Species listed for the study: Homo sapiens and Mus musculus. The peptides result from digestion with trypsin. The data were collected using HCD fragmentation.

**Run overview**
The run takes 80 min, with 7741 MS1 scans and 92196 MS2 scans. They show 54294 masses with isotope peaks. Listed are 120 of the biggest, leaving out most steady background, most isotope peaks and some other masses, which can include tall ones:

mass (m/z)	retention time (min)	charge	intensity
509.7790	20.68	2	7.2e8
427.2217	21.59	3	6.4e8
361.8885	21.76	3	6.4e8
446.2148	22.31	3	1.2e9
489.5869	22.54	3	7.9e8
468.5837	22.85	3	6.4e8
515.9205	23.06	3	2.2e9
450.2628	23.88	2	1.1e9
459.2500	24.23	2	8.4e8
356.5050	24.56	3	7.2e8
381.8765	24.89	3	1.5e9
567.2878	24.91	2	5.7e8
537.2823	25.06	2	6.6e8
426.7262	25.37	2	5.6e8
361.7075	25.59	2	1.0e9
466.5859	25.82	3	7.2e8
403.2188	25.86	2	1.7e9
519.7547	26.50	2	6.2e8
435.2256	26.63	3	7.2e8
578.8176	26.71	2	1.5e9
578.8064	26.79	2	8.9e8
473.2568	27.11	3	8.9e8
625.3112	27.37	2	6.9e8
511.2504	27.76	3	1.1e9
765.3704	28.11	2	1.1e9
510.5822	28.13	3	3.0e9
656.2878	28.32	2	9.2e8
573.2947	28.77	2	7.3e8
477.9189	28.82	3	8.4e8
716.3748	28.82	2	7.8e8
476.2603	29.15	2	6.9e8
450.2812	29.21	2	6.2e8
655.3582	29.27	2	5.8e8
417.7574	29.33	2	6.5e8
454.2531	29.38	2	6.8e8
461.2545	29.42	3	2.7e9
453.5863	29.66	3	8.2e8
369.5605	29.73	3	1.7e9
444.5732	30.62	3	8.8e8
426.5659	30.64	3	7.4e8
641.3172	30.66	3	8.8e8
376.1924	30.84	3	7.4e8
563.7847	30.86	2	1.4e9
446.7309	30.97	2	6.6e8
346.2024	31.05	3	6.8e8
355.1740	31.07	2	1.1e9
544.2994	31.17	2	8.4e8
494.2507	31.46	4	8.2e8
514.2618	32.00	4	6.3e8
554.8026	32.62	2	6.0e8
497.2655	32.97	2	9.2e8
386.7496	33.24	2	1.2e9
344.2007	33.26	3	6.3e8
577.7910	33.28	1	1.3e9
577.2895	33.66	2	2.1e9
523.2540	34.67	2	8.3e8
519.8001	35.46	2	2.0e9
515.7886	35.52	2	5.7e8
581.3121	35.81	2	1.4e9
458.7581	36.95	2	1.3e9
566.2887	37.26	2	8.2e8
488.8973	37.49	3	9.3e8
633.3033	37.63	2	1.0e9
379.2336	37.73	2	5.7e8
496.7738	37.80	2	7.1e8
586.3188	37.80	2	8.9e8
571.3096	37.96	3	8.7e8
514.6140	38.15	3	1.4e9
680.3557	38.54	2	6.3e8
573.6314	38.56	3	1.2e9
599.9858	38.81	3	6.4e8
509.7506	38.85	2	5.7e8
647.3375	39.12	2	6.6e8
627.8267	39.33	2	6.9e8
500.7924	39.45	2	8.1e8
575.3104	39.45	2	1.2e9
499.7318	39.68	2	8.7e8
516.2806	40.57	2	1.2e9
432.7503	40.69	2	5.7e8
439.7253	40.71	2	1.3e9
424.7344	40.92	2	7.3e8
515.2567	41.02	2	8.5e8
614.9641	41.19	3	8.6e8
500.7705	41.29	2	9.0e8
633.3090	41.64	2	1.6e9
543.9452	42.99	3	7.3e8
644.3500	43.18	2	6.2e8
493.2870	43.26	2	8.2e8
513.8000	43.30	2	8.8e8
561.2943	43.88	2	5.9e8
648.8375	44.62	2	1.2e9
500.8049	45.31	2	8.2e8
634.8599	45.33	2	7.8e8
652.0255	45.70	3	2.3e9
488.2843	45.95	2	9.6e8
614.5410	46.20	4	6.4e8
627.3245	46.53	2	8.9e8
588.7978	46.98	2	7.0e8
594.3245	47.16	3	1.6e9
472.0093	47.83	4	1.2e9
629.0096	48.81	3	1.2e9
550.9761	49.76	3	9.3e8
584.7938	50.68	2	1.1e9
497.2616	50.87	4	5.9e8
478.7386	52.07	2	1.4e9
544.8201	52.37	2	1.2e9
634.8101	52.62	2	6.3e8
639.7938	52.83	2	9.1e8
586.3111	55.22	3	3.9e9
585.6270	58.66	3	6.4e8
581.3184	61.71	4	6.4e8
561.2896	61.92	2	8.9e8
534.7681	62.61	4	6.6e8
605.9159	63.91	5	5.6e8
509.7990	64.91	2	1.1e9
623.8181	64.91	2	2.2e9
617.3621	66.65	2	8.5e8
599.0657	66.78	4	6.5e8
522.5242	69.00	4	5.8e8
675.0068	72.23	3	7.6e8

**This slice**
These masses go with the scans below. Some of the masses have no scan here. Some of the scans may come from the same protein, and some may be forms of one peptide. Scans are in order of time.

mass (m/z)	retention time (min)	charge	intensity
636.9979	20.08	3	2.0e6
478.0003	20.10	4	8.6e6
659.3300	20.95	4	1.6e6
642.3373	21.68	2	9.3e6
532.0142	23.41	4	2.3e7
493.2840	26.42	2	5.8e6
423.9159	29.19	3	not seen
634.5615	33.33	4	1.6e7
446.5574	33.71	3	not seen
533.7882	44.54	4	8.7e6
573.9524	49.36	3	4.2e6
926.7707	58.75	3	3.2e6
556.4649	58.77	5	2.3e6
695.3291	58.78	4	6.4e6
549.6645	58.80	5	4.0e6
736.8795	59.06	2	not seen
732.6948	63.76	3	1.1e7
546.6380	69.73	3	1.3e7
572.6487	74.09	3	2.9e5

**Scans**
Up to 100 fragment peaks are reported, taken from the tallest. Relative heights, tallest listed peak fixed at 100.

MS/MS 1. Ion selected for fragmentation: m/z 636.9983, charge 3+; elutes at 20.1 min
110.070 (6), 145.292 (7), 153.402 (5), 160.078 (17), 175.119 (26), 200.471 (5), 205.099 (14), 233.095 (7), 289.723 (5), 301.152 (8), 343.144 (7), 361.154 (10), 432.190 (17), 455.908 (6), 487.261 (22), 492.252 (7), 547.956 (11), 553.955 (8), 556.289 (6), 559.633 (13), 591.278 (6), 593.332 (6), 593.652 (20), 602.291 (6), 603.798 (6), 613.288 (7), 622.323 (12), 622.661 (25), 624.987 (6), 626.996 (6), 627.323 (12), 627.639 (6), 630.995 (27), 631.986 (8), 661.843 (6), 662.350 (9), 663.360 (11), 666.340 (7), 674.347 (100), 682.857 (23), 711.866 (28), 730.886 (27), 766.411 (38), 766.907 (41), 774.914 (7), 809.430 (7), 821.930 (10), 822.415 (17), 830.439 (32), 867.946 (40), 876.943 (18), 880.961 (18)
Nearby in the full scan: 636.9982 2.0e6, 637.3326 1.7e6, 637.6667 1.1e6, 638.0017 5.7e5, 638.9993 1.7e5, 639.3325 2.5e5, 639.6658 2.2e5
Proposed sequence: MTQALPRQPQRDASPGR - 0.99
From: Synapsin-1 (Syn1, O88935)
Assignments: y1 at 175.119 | y5 at 487.261 | y6 at 602.291 | y9^2+ at 492.252 | y10^2+ at 556.289 | y12^2+ at 682.857 | y14^2+ at 774.914 | y15^3+ at 559.633 | b2 at 233.095 | b3 at 361.154 | b4 at 432.190 | b12^2+ at 711.866 | b16^2+ at 867.946 | y12-17^2+ at 674.347 | y13-17^2+ at 730.886 | y14-17^2+ at 766.411 | y16-17^2+ at 880.961 | b3-18 at 343.144 | a2 at 205.099 | p-18^3+ at 630.995 | int TQA at 301.152 | y14-17^2+ isotope at 766.907

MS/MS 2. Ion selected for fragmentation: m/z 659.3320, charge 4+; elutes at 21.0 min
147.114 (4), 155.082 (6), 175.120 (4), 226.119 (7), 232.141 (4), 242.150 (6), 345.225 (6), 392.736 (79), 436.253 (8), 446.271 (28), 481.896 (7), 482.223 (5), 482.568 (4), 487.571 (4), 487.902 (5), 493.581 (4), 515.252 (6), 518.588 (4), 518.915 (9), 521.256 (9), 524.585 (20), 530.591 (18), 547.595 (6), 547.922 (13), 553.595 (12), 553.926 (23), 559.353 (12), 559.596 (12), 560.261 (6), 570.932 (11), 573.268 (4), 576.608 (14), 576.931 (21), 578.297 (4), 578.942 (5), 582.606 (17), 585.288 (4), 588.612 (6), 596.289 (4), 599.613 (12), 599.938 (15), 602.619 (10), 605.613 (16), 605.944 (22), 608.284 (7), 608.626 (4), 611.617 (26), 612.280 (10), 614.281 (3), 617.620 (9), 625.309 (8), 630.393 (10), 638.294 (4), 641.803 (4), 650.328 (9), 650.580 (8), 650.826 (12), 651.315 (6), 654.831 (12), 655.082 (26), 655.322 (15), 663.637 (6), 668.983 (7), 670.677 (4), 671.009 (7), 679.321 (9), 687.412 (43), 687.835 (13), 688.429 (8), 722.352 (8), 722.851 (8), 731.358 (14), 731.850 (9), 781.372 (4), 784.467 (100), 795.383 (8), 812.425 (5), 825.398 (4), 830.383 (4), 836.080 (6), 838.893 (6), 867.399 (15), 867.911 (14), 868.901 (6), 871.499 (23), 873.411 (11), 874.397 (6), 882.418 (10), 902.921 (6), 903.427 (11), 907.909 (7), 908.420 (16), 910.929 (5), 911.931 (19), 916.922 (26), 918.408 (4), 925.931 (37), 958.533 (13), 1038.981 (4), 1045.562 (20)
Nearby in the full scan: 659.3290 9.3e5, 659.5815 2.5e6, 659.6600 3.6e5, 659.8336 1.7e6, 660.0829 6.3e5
Proposed sequence: QPQRDASPGRGSHSQSSSPGALTLGR - 0.99
From: Synapsin-1 (Syn1, O88935)
Assignments: y1 at 175.120 | y2 at 232.141 | y3 at 345.225 | y4 at 446.271 | y5 at 559.353 | y6 at 630.393 | y7 at 687.412 | y8 at 784.467 | y8^2+ at 392.736 | y9 at 871.499 | y9^2+ at 436.253 | y10 at 958.533 | y11 at 1045.562 | y21^3+ at 670.677 | y25^3+ at 836.080 | b2 at 226.119 | b5 at 625.309 | b13^2+ at 687.835 | b14^2+ at 731.358 | b14^3+ at 487.902 | b15^2+ at 795.383 | b15^3+ at 530.591 | b16^2+ at 838.893 | b16^3+ at 559.596 | b17^2+ at 882.418 | b17^3+ at 588.612 | b18^2+ at 925.931 | b18^3+ at 617.620 | b20^3+ at 668.983 | b5-17 at 608.284 | b6-17 at 679.321 | b14-18^2+ at 722.352 | b16-17^2+ at 830.383 | b17-18^2+ at 873.411 | b18-18^2+ at 916.922 | p-18^4+ at 654.831 | p-17^4+ at 655.082 | int PG at 155.082 | int GAL at 242.150 | y21^3+ isotope at 671.009 | b14-18^2+ isotope at 722.851

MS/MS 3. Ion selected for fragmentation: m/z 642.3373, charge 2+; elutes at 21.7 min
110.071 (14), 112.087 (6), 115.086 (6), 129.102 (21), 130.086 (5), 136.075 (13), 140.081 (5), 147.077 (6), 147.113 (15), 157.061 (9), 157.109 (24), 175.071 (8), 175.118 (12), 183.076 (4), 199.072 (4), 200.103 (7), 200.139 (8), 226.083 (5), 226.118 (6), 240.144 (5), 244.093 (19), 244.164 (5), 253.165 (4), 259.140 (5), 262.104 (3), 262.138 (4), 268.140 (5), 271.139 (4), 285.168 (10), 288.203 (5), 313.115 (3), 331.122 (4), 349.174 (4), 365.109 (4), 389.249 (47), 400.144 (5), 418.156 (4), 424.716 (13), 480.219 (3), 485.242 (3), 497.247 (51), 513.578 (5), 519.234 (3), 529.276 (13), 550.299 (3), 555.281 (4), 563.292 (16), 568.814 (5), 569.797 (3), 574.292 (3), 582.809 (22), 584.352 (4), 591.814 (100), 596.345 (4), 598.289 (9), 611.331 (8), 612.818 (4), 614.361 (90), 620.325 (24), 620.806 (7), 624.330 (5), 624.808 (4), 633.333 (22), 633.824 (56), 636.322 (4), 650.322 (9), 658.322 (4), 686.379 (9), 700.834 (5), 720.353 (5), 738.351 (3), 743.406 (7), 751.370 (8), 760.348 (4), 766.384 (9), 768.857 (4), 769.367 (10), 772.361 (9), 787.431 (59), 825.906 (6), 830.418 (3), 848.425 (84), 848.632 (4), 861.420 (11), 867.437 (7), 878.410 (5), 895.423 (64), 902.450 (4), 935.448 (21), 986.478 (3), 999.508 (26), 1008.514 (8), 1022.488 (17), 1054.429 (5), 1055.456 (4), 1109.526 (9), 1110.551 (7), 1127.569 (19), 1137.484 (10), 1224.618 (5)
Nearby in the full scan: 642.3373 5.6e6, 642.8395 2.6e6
Proposed sequence: RQPDTPAELRT - 0.99
From: Maleylacetoacetate isomerase (Gstz1, Q9WVL0)
Assignments: y3 at 389.249 | y6 at 686.379 | y7 at 787.431 | y8 at 902.450 | y9 at 999.508 | y10 at 1127.569 | b2 at 285.168 | b4 at 497.247 | b5 at 598.289 | b7 at 766.384 | b8 at 895.423 | b9 at 1008.514 | b10^2+ at 582.809 | y2-17 at 259.140 | y10-17 at 1110.551 | y10-18^2+ at 555.281 | b2-17 at 268.140 | b4-17 at 480.219 | b8-17 at 878.410 | b10-17^2+ at 574.292 | a8 at 867.437 | p-18^2+ at 633.333 | p-17^2+ at 633.824 | R-17 immonium at 112.087

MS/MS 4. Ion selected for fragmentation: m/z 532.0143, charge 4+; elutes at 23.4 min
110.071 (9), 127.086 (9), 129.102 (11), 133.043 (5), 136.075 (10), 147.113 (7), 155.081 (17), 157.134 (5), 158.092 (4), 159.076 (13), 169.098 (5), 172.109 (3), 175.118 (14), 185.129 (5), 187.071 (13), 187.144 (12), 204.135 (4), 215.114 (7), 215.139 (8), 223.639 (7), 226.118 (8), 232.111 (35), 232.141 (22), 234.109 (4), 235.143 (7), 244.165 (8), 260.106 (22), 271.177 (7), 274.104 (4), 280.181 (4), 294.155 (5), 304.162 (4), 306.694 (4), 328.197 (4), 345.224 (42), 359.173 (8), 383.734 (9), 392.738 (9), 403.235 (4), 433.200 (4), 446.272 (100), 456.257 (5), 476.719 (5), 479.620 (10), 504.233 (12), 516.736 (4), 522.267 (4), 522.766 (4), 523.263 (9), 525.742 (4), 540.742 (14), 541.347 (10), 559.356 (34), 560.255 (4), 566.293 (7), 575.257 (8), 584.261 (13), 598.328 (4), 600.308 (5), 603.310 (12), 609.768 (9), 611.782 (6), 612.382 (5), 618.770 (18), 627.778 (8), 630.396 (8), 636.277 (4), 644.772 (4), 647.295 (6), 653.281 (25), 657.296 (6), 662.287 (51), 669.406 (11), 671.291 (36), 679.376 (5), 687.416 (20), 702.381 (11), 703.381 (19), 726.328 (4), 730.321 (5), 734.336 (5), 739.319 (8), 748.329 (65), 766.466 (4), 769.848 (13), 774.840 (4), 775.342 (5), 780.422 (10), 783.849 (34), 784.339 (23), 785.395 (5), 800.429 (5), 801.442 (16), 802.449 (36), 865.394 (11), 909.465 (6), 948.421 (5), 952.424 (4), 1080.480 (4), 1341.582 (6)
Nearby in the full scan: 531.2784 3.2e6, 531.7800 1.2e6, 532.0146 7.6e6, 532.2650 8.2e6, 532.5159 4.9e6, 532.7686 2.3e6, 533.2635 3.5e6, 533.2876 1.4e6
Compared with scan 2, this peptide measures about 509.27 Da lighter. Recurring here: that scan's y1, y2, y3, y4, y5, y6, y7 and y8^2+. Shifted by that mass, divided by the ion's charge: that scan's b13^2+ to 433.200 (b9^2+ here), b14^2+ to 476.719 (b10^2+ here), b15^2+ to 540.742 (b11^2+ here), b16^2+ to 584.261 (b12^2+ here), b17^2+ to 627.778 (b13^2+ here).
Proposed sequence: DASPGRGSHSQSSSPGALTLGR - 0.99
From: Synapsin-1 (Syn1, O88935)
Assignments: y1 at 175.118 | y2 at 232.141 | y3 at 345.224 | y4 at 446.272 | y4^2+ at 223.639 | y5 at 559.356 | y5^2+ at 280.181 | y6 at 630.396 | y7 at 687.416 | y8^2+ at 392.738 | b2 at 187.071 | b3 at 274.104 | b9 at 865.394 | b9^2+ at 433.200 | b10 at 952.424 | b10^2+ at 476.719 | b11 at 1080.480 | b11^2+ at 540.742 | b12^2+ at 584.261 | b13^2+ at 627.778 | b14 at 1341.582 | b14^2+ at 671.291 | b16^2+ at 748.329 | b17^2+ at 783.849 | y1-17 at 158.092 | y2-17 at 215.114 | y3-17 at 328.197 | y5-18 at 541.347 | y5-18^2+ at 271.177 | y6-18 at 612.382 | y6-18^2+ at 306.694 | y7-18 at 669.406 | y8-18 at 766.466 | y8-18^2+ at 383.734 | b12-18^2+ at 575.257 | b13-18^2+ at 618.770 | b14-18^2+ at 662.287 | b16-18^2+ at 739.319 | b17-18^2+ at 774.840 | b17-17^2+ at 775.342 | a2 at 159.076 | int PG-28 at 127.086 | int PG at 155.081 | int AL-28 at 157.134 | int AL at 185.129 | int LT-28 at 187.144 | int LT at 215.139 | int PGA at 226.118 | H immonium at 110.071
Likely also present: C[+57.0215]VVVGDGAVGK (2+), giving y1 at 147.113 | y2 at 204.135 | b2 at 260.106 | b3 at 359.173 | y7 at 603.310 | y8 at 702.381 | y9 at 801.442

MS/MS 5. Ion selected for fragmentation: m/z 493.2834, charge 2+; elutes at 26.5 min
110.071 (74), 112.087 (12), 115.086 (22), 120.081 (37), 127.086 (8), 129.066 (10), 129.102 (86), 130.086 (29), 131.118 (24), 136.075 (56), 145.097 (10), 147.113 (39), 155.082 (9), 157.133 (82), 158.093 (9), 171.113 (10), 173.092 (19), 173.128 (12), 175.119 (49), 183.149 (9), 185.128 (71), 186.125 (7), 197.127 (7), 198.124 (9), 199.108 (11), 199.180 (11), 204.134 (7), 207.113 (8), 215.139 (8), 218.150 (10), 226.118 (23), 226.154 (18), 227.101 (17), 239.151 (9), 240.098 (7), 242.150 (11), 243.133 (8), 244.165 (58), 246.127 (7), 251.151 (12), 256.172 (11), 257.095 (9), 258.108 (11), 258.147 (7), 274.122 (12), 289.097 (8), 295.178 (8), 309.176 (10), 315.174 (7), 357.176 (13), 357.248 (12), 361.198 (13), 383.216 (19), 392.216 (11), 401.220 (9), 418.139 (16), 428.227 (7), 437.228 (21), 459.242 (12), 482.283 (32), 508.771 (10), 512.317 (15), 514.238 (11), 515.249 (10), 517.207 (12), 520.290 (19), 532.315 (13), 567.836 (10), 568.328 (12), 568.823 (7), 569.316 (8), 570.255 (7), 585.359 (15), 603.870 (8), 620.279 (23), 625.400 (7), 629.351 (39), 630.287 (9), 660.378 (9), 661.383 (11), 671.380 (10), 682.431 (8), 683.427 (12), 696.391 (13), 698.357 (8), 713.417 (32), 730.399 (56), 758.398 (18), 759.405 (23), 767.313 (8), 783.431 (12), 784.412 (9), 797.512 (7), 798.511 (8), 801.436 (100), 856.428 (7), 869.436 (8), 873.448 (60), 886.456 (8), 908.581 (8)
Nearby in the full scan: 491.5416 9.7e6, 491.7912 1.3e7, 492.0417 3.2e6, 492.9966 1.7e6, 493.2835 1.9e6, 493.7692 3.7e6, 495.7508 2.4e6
Proposed sequence: ALATFVAHR - 0.99
From: Acyl-coenzyme A thioesterase 11 (Acot11, Q8VHQ9)
Assignments: y1 at 175.119 | y3 at 383.216 | y4 at 482.283 | y5 at 629.351 | y6 at 730.399 | y7 at 801.436 | y7^2+ at 401.220 | b2 at 185.128 | y1-17 at 158.093 | y7-18 at 783.431 | y7-17 at 784.412 | y7-18^2+ at 392.216 | a2 at 157.133 | H immonium at 110.071 | R-17 immonium at 112.087 | F immonium at 120.081
Likely also present: IC[+57.0215]QEVLPK (2+), giving y1 at 147.113 | y2 at 244.165 | b2 at 274.122 | y3 at 357.248 | y5 at 585.359 | b5 at 630.287 | y6 at 713.417 | y7 at 873.448

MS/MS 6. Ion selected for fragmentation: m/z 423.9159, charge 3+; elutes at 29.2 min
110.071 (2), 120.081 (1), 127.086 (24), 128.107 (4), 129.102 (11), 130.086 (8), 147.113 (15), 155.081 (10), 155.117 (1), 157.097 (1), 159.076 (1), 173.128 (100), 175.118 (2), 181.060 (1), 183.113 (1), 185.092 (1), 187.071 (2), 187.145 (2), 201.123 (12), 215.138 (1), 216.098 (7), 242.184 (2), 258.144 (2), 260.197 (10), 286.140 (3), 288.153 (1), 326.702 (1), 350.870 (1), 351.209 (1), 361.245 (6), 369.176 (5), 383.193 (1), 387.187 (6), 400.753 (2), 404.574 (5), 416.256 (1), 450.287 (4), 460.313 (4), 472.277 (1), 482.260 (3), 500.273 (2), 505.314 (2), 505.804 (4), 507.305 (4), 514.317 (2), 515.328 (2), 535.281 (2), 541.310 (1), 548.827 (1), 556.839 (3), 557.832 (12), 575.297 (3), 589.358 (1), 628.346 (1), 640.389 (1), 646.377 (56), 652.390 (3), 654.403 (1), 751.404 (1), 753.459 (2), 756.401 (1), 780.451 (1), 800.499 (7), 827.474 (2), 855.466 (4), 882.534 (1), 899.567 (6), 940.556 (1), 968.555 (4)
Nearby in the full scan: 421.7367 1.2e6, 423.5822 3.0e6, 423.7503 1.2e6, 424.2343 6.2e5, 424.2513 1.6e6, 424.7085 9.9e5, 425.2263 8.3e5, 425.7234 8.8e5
Proposed sequence: GPSQVGDRLVLK isolated at M+1 - 0.99
From: Acyl-coenzyme A thioesterase 11 (Acot11, Q8VHQ9)
Assignments: y1 at 147.113 | y2 at 260.197 | y7 at 800.499 | y7^2+ at 400.753 | y8 at 899.567 | y8^2+ at 450.287 | y9^2+ at 514.317 | y10^2+ at 557.832 | y11^3+ at 404.574 | b2 at 155.081 | y1-18 at 129.102 | y1-17 at 130.086 | y2-18 at 242.184 | y8-17 at 882.534 | y9-18^2+ at 505.314 | y9-17^2+ at 505.804 | y10-18^2+ at 548.827 | a2 at 127.086

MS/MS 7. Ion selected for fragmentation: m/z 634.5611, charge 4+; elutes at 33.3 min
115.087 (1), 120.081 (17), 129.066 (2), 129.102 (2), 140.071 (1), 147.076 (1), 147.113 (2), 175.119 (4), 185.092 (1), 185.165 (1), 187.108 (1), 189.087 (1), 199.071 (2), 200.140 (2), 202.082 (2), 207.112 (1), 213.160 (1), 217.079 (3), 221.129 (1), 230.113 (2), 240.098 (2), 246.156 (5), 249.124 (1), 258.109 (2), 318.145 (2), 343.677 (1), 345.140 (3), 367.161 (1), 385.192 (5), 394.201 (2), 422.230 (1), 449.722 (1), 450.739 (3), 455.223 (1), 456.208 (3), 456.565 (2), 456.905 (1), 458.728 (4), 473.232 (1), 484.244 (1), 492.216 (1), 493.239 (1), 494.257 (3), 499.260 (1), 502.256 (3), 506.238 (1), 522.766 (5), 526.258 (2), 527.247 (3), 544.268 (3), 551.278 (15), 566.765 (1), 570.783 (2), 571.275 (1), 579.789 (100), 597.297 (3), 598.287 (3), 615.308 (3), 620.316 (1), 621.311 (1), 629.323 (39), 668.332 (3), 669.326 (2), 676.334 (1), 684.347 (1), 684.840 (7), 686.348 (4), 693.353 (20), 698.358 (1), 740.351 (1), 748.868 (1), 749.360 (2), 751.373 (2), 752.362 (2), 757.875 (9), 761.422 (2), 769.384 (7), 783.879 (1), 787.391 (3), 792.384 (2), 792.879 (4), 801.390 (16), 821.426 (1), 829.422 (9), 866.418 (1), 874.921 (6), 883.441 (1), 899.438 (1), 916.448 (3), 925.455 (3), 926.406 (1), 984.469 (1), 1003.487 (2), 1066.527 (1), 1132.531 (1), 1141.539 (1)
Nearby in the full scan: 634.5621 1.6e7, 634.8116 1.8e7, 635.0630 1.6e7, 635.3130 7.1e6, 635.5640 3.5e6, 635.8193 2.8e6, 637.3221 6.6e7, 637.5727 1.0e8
Proposed sequence: QTTAAAAATFSEQVGGGSGGAGRGGAAAR - 0.99
From: Synapsin-1 (Syn1, O88935)
Assignments: y1 at 175.119 | y2 at 246.156 | y10^2+ at 422.230 | y11^2+ at 450.739 | y12^2+ at 494.257 | y13^2+ at 522.766 | y14^2+ at 551.278 | y15^2+ at 579.789 | y16^2+ at 629.323 | y17^2+ at 693.353 | y18^2+ at 757.875 | y19^2+ at 801.390 | y20^2+ at 874.921 | y21^2+ at 925.455 | y27^3+ at 769.384 | b2 at 230.113 | b5 at 473.232 | b6 at 544.268 | b7 at 615.308 | b8 at 686.348 | b9 at 787.391 | y11-17 at 883.441 | y15-17 at 1141.539 | y15-18^2+ at 570.783 | y15-17^2+ at 571.275 | y16-18^2+ at 620.316 | y17-18^2+ at 684.347 | y17-17^2+ at 684.840 | y18-18^2+ at 748.868 | y18-17^2+ at 749.360 | y19-18^2+ at 792.384 | y19-17^2+ at 792.879 | y20-17^2+ at 866.418 | b5-18 at 455.223 | b5-17 at 456.208 | b6-18 at 526.258 | b6-17 at 527.247 | b7-18 at 597.297 | b7-17 at 598.287 | b8-18 at 668.332 | b8-17 at 669.326 | b10-18 at 916.448 | b11-18 at 1003.487 | b12-18 at 1132.531 | int GA at 129.066 | int GGS at 202.082 | int TF-28 at 221.129 | int EQ-18 at 240.098 | int TF at 249.124 | int EQ at 258.109 | int SEQ at 345.140 | F immonium at 120.081

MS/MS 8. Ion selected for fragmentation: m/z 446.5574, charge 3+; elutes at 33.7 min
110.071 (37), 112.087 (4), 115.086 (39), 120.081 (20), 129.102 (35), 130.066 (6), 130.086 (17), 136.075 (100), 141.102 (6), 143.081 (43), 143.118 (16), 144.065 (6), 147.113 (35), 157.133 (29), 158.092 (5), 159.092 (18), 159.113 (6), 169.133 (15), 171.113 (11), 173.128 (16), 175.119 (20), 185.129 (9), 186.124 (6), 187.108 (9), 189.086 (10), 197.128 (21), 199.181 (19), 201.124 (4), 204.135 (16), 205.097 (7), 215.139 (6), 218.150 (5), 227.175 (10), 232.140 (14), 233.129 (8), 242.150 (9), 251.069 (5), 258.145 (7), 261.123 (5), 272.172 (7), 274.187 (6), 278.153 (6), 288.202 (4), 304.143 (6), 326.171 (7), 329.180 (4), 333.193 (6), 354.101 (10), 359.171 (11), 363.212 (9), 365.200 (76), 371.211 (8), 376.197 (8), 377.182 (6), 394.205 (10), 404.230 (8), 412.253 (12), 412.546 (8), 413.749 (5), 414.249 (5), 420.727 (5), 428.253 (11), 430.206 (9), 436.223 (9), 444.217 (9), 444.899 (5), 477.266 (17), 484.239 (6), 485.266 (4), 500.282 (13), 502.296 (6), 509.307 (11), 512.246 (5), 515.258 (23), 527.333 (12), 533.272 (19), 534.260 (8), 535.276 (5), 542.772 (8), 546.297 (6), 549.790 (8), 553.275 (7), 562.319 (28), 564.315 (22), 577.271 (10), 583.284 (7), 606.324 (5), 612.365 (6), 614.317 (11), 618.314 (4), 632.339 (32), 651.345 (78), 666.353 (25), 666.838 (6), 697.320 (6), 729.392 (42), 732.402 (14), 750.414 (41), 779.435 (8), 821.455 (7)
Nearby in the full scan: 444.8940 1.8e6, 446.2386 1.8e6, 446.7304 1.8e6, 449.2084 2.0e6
Proposed sequence: ALWSEHVAPDGR - 0.90
From: Pre-mRNA-processing factor 40 homolog B (Prpf40b, Q80W14)
Assignments: y1 at 175.119 | y2 at 232.140 | y4 at 444.217 | y5 at 515.258 | y6 at 614.317 | y7^2+ at 376.197 | y9^2+ at 484.239 | y10^2+ at 577.271 | b2 at 185.129 | b3 at 371.211 | y1-17 at 158.092 | a2 at 157.133 | H immonium at 110.071 | R-17 immonium at 112.087 | W immonium at 159.092

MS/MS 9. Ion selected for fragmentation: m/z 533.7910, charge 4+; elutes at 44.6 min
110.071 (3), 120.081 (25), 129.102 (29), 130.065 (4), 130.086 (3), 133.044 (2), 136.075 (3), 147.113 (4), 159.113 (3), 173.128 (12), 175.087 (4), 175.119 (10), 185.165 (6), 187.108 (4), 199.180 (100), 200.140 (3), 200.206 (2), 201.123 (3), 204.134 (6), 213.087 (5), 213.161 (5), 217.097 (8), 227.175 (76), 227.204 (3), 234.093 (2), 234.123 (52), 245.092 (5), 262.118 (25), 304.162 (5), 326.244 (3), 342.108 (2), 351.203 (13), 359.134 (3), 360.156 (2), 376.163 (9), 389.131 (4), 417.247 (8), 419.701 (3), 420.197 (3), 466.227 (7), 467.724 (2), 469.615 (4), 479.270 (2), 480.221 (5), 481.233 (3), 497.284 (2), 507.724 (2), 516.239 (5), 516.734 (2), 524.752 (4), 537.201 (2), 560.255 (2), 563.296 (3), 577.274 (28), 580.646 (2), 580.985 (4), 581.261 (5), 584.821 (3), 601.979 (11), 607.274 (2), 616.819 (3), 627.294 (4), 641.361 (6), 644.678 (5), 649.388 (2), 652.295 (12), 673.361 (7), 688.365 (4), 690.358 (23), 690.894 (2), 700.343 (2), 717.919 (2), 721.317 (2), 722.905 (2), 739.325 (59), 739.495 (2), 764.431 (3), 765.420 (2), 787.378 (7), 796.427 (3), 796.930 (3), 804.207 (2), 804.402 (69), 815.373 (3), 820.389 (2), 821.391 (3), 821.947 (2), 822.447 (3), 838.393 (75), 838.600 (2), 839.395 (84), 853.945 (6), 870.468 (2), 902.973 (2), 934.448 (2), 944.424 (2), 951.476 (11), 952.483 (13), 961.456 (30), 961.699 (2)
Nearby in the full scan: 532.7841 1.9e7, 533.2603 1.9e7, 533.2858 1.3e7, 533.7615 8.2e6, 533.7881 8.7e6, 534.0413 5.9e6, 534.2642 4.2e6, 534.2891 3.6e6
Proposed sequence: SLKPDFVLIRQHAFSM[+15.9949]AR - 0.90
From: Synapsin-1 (Syn1, O88935)
Assignments: y1 at 175.119 | y4 at 480.221 | y5 at 627.294 | y10^2+ at 616.819 | y11^2+ at 673.361 | y12^2+ at 722.905 | y13^2+ at 796.427 | y14^2+ at 853.945 | y15^3+ at 601.979 | y16^3+ at 644.678 | b2 at 201.123 | b6 at 688.365 | b11^2+ at 649.388 | b12^2+ at 717.919 | b15^2+ at 870.468 | y3-17 at 376.163 | y5-64 at 563.296 | y10-64^2+ at 584.821 | y11-64^2+ at 641.361 | y12-64^2+ at 690.894 | y13-64^2+ at 764.431 | y14-64^2+ at 821.947 | a2 at 173.128 | H immonium at 110.071 | F immonium at 120.081 | y13^2+ isotope at 796.930 | y14-64^2+ isotope at 822.447
Likely also present: LLVSADDFGK (2+), giving y1 at 147.113 | y2 at 204.134 | b2 at 227.175 | b3 at 326.244 | y3 at 351.203 | y4 at 466.227 | y6 at 652.295 | y7 at 739.325 | y8 at 838.393 | y9 at 951.476

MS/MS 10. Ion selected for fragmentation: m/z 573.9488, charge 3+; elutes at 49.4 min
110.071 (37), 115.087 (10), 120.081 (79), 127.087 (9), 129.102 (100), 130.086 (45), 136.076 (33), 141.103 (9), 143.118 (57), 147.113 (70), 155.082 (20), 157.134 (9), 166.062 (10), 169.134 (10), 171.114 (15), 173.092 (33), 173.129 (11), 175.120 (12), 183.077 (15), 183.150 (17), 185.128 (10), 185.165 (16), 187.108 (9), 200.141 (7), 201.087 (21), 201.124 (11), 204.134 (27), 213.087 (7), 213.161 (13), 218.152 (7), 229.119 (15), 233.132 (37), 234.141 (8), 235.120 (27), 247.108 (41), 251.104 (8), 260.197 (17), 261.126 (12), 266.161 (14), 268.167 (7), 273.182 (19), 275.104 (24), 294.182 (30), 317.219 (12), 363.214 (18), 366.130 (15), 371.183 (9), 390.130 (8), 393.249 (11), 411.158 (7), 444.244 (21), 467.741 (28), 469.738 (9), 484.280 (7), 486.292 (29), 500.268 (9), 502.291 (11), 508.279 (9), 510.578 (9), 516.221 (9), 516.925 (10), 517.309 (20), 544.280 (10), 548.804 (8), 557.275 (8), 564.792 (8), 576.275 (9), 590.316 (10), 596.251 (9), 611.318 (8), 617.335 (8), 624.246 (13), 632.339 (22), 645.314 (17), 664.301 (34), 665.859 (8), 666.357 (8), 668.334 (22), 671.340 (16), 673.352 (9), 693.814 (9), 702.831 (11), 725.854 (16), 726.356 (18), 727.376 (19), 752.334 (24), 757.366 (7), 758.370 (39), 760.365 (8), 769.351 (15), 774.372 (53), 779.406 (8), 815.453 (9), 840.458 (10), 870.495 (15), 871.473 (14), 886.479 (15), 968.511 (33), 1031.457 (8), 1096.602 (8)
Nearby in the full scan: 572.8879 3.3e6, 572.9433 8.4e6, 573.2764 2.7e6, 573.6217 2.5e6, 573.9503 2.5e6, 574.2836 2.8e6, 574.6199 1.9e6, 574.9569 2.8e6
Proposed sequence: [-17.0265]-QYDPHKPISYDVFK - 0.99
From: Diacylglycerol kinase gamma (Dgkg, Q91WG7)
Assignments: y1 at 147.113 | y2 at 294.182 | y3 at 393.249 | y4 at 508.279 | y5 at 671.340 | y6 at 758.370 | y8 at 968.511 | y9 at 1096.602 | y9^2+ at 548.804 | y10^2+ at 617.335 | y11^2+ at 665.859 | y11^3+ at 444.244 | b2 at 275.104 | b3 at 390.130 | b5 at 624.246 | b6 at 752.334 | b11^2+ at 664.301 | y1-18 at 129.102 | y1-17 at 130.086 | y6-17^2+ at 371.183 | a2 at 247.108 | int PHK at 363.214 | int SYD at 366.130 | H immonium at 110.071 | F immonium at 120.081 | Y immonium at 136.076 | y11^2+ isotope at 666.357
Likely also present: GIPDDRDGLFDTIQR (3+), giving b2 at 171.114 | y1 at 175.120 | b3 at 268.167 | y4 at 517.309 | y5 at 632.339 | b7 at 769.351 | y6 at 779.406

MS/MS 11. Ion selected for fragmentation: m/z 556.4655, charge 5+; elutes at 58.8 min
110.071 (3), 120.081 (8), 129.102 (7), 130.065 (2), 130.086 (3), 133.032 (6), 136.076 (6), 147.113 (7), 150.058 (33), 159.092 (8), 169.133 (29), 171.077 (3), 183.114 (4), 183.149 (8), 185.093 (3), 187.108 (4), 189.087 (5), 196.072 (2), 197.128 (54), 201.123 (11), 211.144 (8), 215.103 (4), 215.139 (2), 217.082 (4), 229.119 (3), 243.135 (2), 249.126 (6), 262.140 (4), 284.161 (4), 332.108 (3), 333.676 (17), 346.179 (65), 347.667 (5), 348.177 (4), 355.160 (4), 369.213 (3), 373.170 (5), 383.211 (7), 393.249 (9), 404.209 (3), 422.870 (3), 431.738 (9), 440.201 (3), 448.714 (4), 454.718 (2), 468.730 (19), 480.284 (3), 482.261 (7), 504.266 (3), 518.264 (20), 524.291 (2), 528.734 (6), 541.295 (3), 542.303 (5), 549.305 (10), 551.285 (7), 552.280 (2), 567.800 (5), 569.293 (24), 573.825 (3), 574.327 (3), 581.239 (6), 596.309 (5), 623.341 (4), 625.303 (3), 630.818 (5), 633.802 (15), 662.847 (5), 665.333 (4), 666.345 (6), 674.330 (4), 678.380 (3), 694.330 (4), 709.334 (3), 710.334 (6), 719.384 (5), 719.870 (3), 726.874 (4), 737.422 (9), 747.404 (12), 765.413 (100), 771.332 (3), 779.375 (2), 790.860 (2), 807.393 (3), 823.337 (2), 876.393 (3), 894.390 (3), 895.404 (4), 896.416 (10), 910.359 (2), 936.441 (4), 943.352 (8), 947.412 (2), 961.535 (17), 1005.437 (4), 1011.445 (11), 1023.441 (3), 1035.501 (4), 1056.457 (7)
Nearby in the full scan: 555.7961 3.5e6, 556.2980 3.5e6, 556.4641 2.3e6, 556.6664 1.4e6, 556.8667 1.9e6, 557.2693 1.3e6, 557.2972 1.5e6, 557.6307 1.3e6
Proposed sequence: DGRDHIIEVVGSSM[+15.9949]PLIGDHQDEDK - 0.99
From: Synapsin-1 (Syn1, O88935)
Assignments: y1 at 147.113 | y2 at 262.140 | y6 at 771.332 | y9 at 1056.457 | y9^2+ at 528.734 | y11^2+ at 633.802 | y11^3+ at 422.870 | b5 at 581.239 | b6 at 694.330 | b6^2+ at 347.667 | b7^2+ at 404.209 | b8^2+ at 468.730 | b9^2+ at 518.264 | b10^2+ at 567.800 | b11^2+ at 596.309 | y1-18 at 129.102 | y1-17 at 130.086 | y3-18 at 373.170 | b12-18^2+ at 630.818 | b13-18^2+ at 674.330 | H immonium at 110.071
Likely also present: SPTSPVPVPVM (2+), giving y1 at 150.058 | b2 at 185.093 | y2 at 249.126 | y3 at 346.179 | y5 at 542.303 | b6 at 569.293 | b7 at 666.345 | b8 at 765.413 | b10 at 961.535

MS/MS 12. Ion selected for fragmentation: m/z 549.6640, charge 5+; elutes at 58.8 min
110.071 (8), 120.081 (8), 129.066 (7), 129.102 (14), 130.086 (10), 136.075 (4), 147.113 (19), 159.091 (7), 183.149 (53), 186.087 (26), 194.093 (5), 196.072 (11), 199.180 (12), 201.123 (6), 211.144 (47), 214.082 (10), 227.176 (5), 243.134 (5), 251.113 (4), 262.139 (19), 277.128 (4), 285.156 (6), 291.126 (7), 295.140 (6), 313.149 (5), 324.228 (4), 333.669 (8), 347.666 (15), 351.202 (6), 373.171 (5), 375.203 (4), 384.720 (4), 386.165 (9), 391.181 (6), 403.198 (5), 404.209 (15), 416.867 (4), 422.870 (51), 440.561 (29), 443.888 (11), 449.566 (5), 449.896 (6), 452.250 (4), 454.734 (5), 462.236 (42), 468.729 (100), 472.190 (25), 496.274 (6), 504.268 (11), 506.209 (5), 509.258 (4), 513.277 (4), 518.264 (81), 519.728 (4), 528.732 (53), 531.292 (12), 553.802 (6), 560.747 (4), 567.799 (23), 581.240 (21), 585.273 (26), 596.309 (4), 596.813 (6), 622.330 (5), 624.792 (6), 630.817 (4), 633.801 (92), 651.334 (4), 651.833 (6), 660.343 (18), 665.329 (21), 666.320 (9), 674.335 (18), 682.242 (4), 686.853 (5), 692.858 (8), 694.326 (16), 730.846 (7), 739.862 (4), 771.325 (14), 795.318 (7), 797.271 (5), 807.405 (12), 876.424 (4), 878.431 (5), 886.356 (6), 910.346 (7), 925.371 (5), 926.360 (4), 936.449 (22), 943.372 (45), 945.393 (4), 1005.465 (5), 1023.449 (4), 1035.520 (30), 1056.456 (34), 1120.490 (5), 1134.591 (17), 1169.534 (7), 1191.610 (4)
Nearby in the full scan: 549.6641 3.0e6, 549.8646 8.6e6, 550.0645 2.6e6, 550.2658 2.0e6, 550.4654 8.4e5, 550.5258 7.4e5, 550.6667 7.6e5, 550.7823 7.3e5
Against scan 11, the neutral mass is about 34.01 Da lighter. Recurring here: scan 11's b11^2+, y1, y2, y6, y9, y9^2+, y11^2+ and y11^3+.
Proposed sequence: DGRDHIIEVVGS[-18.0106]SMPLIGDHQDEDK - 0.75; or DGRDHIIEVVGSS[-18.0106]MPLIGDHQDEDK - 0.15
From: Synapsin-1 (Syn1, O88935)
Assignments (first sequence): y1 at 147.113 | y2 at 262.139 | y3 at 391.181 | y4 at 506.209 | y6 at 771.325 | y6^2+ at 386.165 | y7 at 886.356 | y8 at 943.372 | y8^2+ at 472.190 | y9 at 1056.456 | y9^2+ at 528.732 | y10 at 1169.534 | y10^2+ at 585.273 | y11^2+ at 633.801 | y11^3+ at 422.870 | b5 at 581.240 | b5^2+ at 291.126 | b6 at 694.326 | b6^2+ at 347.666 | b7 at 807.405 | b7^2+ at 404.209 | b8 at 936.449 | b8^2+ at 468.729 | b9 at 1035.520 | b9^2+ at 518.264 | b10 at 1134.591 | b10^2+ at 567.799 | b11 at 1191.610 | b11^2+ at 596.309 | b12^2+ at 630.817 | b13^2+ at 674.335 | b13^3+ at 449.896 | b14^2+ at 739.862 | y1-18 at 129.102 | y1-17 at 130.086 | y3-18 at 373.171 | y8-18 at 925.371 | y9-18^2+ at 519.728 | y11-18^2+ at 624.792 | b4-17^2+ at 214.082 | b9-18^2+ at 509.258 | b13-18^2+ at 665.329 | b14-18^2+ at 730.846 | int PL-28 at 183.149 | int II-28 at 199.180 | int PL at 211.144 | int II at 227.176 | int IE at 243.134 | int VGS[-18.0106]S at 313.149 | int PLI at 324.228 | int PLIGD at 496.274 | H immonium at 110.071

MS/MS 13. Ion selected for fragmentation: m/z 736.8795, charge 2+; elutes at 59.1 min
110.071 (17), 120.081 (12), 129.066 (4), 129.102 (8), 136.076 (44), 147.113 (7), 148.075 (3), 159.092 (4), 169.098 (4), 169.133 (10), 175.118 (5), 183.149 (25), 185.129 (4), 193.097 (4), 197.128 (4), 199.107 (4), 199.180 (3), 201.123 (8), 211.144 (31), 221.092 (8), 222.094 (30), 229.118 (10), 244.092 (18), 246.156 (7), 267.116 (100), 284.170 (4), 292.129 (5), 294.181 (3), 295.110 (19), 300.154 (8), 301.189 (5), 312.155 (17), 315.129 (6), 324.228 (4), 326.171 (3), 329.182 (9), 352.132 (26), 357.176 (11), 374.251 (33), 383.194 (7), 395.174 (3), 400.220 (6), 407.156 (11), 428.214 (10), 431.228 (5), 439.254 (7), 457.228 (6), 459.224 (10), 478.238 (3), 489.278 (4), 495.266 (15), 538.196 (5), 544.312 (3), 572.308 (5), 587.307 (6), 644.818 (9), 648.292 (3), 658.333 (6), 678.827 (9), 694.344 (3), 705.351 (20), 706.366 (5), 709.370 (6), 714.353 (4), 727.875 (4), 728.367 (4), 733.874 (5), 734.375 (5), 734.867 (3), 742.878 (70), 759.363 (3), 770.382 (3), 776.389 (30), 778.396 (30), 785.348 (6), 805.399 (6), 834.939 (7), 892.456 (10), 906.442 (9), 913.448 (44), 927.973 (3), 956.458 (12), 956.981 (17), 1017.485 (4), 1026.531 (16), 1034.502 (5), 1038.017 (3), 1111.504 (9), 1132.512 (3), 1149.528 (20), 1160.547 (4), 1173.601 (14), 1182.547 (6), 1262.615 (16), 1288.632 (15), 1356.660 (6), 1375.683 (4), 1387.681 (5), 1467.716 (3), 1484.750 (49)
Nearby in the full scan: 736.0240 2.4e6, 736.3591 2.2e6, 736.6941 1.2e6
Proposed sequence: PLIDQTFYPNHK - 0.99
From: Synapsin-1 (Syn1, O88935)
Assignments: y1 at 147.113 | y2 at 284.170 | y4 at 495.266 | y5 at 658.333 | y6 at 805.399 | y7 at 906.442 | y8 at 1034.502 | y9 at 1149.528 | y10 at 1262.615 | y11 at 1375.683 | b2 at 211.144 | b3 at 324.228 | b4 at 439.254 | y1-18 at 129.102 | y4-17 at 478.238 | y8-17 at 1017.485 | y9-17 at 1132.512 | a2 at 183.149 | p-18^2+ at 727.875 | p-17^2+ at 728.367 | int IDQ at 357.176 | H immonium at 110.071 | F immonium at 120.081 | Y immonium at 136.076

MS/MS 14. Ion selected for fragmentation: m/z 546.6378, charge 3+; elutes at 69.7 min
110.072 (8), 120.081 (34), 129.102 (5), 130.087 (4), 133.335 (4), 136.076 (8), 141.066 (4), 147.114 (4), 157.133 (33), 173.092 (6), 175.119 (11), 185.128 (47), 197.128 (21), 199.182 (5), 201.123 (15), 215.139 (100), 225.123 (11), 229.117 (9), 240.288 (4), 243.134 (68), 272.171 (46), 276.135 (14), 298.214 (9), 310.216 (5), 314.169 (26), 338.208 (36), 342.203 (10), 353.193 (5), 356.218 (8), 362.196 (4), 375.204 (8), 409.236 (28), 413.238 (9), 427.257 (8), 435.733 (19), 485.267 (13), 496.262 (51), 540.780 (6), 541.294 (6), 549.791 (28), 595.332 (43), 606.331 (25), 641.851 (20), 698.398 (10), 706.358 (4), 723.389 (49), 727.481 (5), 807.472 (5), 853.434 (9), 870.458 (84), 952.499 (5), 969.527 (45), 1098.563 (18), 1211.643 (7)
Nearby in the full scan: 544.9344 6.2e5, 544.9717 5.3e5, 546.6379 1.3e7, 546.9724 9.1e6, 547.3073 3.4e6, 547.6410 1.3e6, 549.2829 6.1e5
Proposed sequence: ELLALEVFQVSHPR - 0.99
From: Maleylacetoacetate isomerase (Gstz1, Q9WVL0)
Assignments: y1 at 175.119 | y2 at 272.171 | y3 at 409.236 | y4 at 496.262 | y5 at 595.332 | y6 at 723.389 | y6^2+ at 362.196 | y7 at 870.458 | y7^2+ at 435.733 | y8 at 969.527 | y8^2+ at 485.267 | y9 at 1098.563 | y9^2+ at 549.791 | y10 at 1211.643 | y10^2+ at 606.331 | y11^2+ at 641.851 | y12^2+ at 698.398 | b2 at 243.134 | b3 at 356.218 | b4 at 427.257 | y6-17 at 706.358 | y6-18^2+ at 353.193 | y7-17 at 853.434 | y8-17 at 952.499 | y9-18^2+ at 540.780 | b2-18 at 225.123 | b3-18 at 338.208 | a2 at 215.139 | int LA-28 at 157.133 | int LA at 185.128 | int EV-28 at 201.123 | int EV at 229.117 | int FQ at 276.135 | int LLA at 298.214 | int ALE at 314.169 | int LEV at 342.203 | int VFQ at 375.204 | int ALEV at 413.238 | H immonium at 110.072 | F immonium at 120.081

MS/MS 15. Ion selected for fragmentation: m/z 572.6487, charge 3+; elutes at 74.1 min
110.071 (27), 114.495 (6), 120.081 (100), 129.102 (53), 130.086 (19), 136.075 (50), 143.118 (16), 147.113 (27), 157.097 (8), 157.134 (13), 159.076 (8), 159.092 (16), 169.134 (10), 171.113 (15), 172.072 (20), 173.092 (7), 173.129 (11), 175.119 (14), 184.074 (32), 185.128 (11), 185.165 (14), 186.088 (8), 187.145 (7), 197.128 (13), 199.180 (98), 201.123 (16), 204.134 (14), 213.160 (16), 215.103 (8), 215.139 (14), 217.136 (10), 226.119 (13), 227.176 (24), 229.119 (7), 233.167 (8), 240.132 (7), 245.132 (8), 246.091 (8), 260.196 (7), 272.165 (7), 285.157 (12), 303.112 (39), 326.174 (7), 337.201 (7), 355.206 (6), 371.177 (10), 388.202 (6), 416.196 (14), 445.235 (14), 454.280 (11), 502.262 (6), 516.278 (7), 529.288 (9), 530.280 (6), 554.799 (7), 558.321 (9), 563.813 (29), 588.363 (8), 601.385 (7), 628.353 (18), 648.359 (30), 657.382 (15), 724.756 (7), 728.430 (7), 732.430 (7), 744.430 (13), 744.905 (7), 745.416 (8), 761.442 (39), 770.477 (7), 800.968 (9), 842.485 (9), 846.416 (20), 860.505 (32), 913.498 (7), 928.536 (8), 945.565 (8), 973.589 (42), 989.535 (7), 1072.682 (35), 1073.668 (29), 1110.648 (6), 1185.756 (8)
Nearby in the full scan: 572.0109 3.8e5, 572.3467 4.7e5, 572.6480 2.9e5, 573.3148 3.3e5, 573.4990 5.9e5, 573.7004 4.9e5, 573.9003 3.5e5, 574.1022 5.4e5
Proposed sequence: not identified

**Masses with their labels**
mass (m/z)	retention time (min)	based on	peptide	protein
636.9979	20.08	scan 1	MTQALPRQPQRDASPGR	Syn1
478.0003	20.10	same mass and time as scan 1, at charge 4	MTQALPRQPQRDASPGR	Syn1
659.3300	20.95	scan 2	QPQRDASPGRGSHSQSSSPGALTLGR	Syn1
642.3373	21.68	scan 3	RQPDTPAELRT	Gstz1
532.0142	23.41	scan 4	DASPGRGSHSQSSSPGALTLGR	Syn1
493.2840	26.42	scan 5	ALATFVAHR	Acot11
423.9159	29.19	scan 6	GPSQVGDRLVLK isolated at M+1	Acot11
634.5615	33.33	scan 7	QTTAAAAATFSEQVGGGSGGAGRGGAAAR	Syn1
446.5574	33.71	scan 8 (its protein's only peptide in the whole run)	ALWSEHVAPDGR	Prpf40b (rests on one peptide)
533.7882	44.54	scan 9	SLKPDFVLIRQHAFSM[+15.9949]AR	Syn1
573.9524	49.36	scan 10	[-17.0265]-QYDPHKPISYDVFK	Dgkg
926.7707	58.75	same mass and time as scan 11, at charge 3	DGRDHIIEVVGSSM[+15.9949]PLIGDHQDEDK	Syn1
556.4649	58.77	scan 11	DGRDHIIEVVGSSM[+15.9949]PLIGDHQDEDK	Syn1
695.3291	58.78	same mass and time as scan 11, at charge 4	DGRDHIIEVVGSSM[+15.9949]PLIGDHQDEDK	Syn1
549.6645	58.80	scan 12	DGRDHIIEVVGS[-18.0106]SMPLIGDHQDEDK (site uncertain)	Syn1
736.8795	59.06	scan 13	PLIDQTFYPNHK	Syn1
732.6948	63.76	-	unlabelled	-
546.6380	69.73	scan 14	ELLALEVFQVSHPR	Gstz1
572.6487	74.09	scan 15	unlabelled	-

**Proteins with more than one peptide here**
- Scans 1, 2, 4, 7, 9, 11, 12 and 13: 7 peptides of Synapsin-1 (Syn1, O88935). These scans cover residues 86-114, 177-194, 245-256, 379-403 and 414-446 of its 706 residues.
- Scans 3 and 14: 2 peptides of Maleylacetoacetate isomerase (Gstz1, Q9WVL0). These scans cover residues 192-216 of its 216 residues.
- Scans 5 and 6: 2 peptides of Acyl-coenzyme A thioesterase 11 (Acot11, Q8VHQ9). These scans cover residues 147-155 and 275-286 of its 594 residues.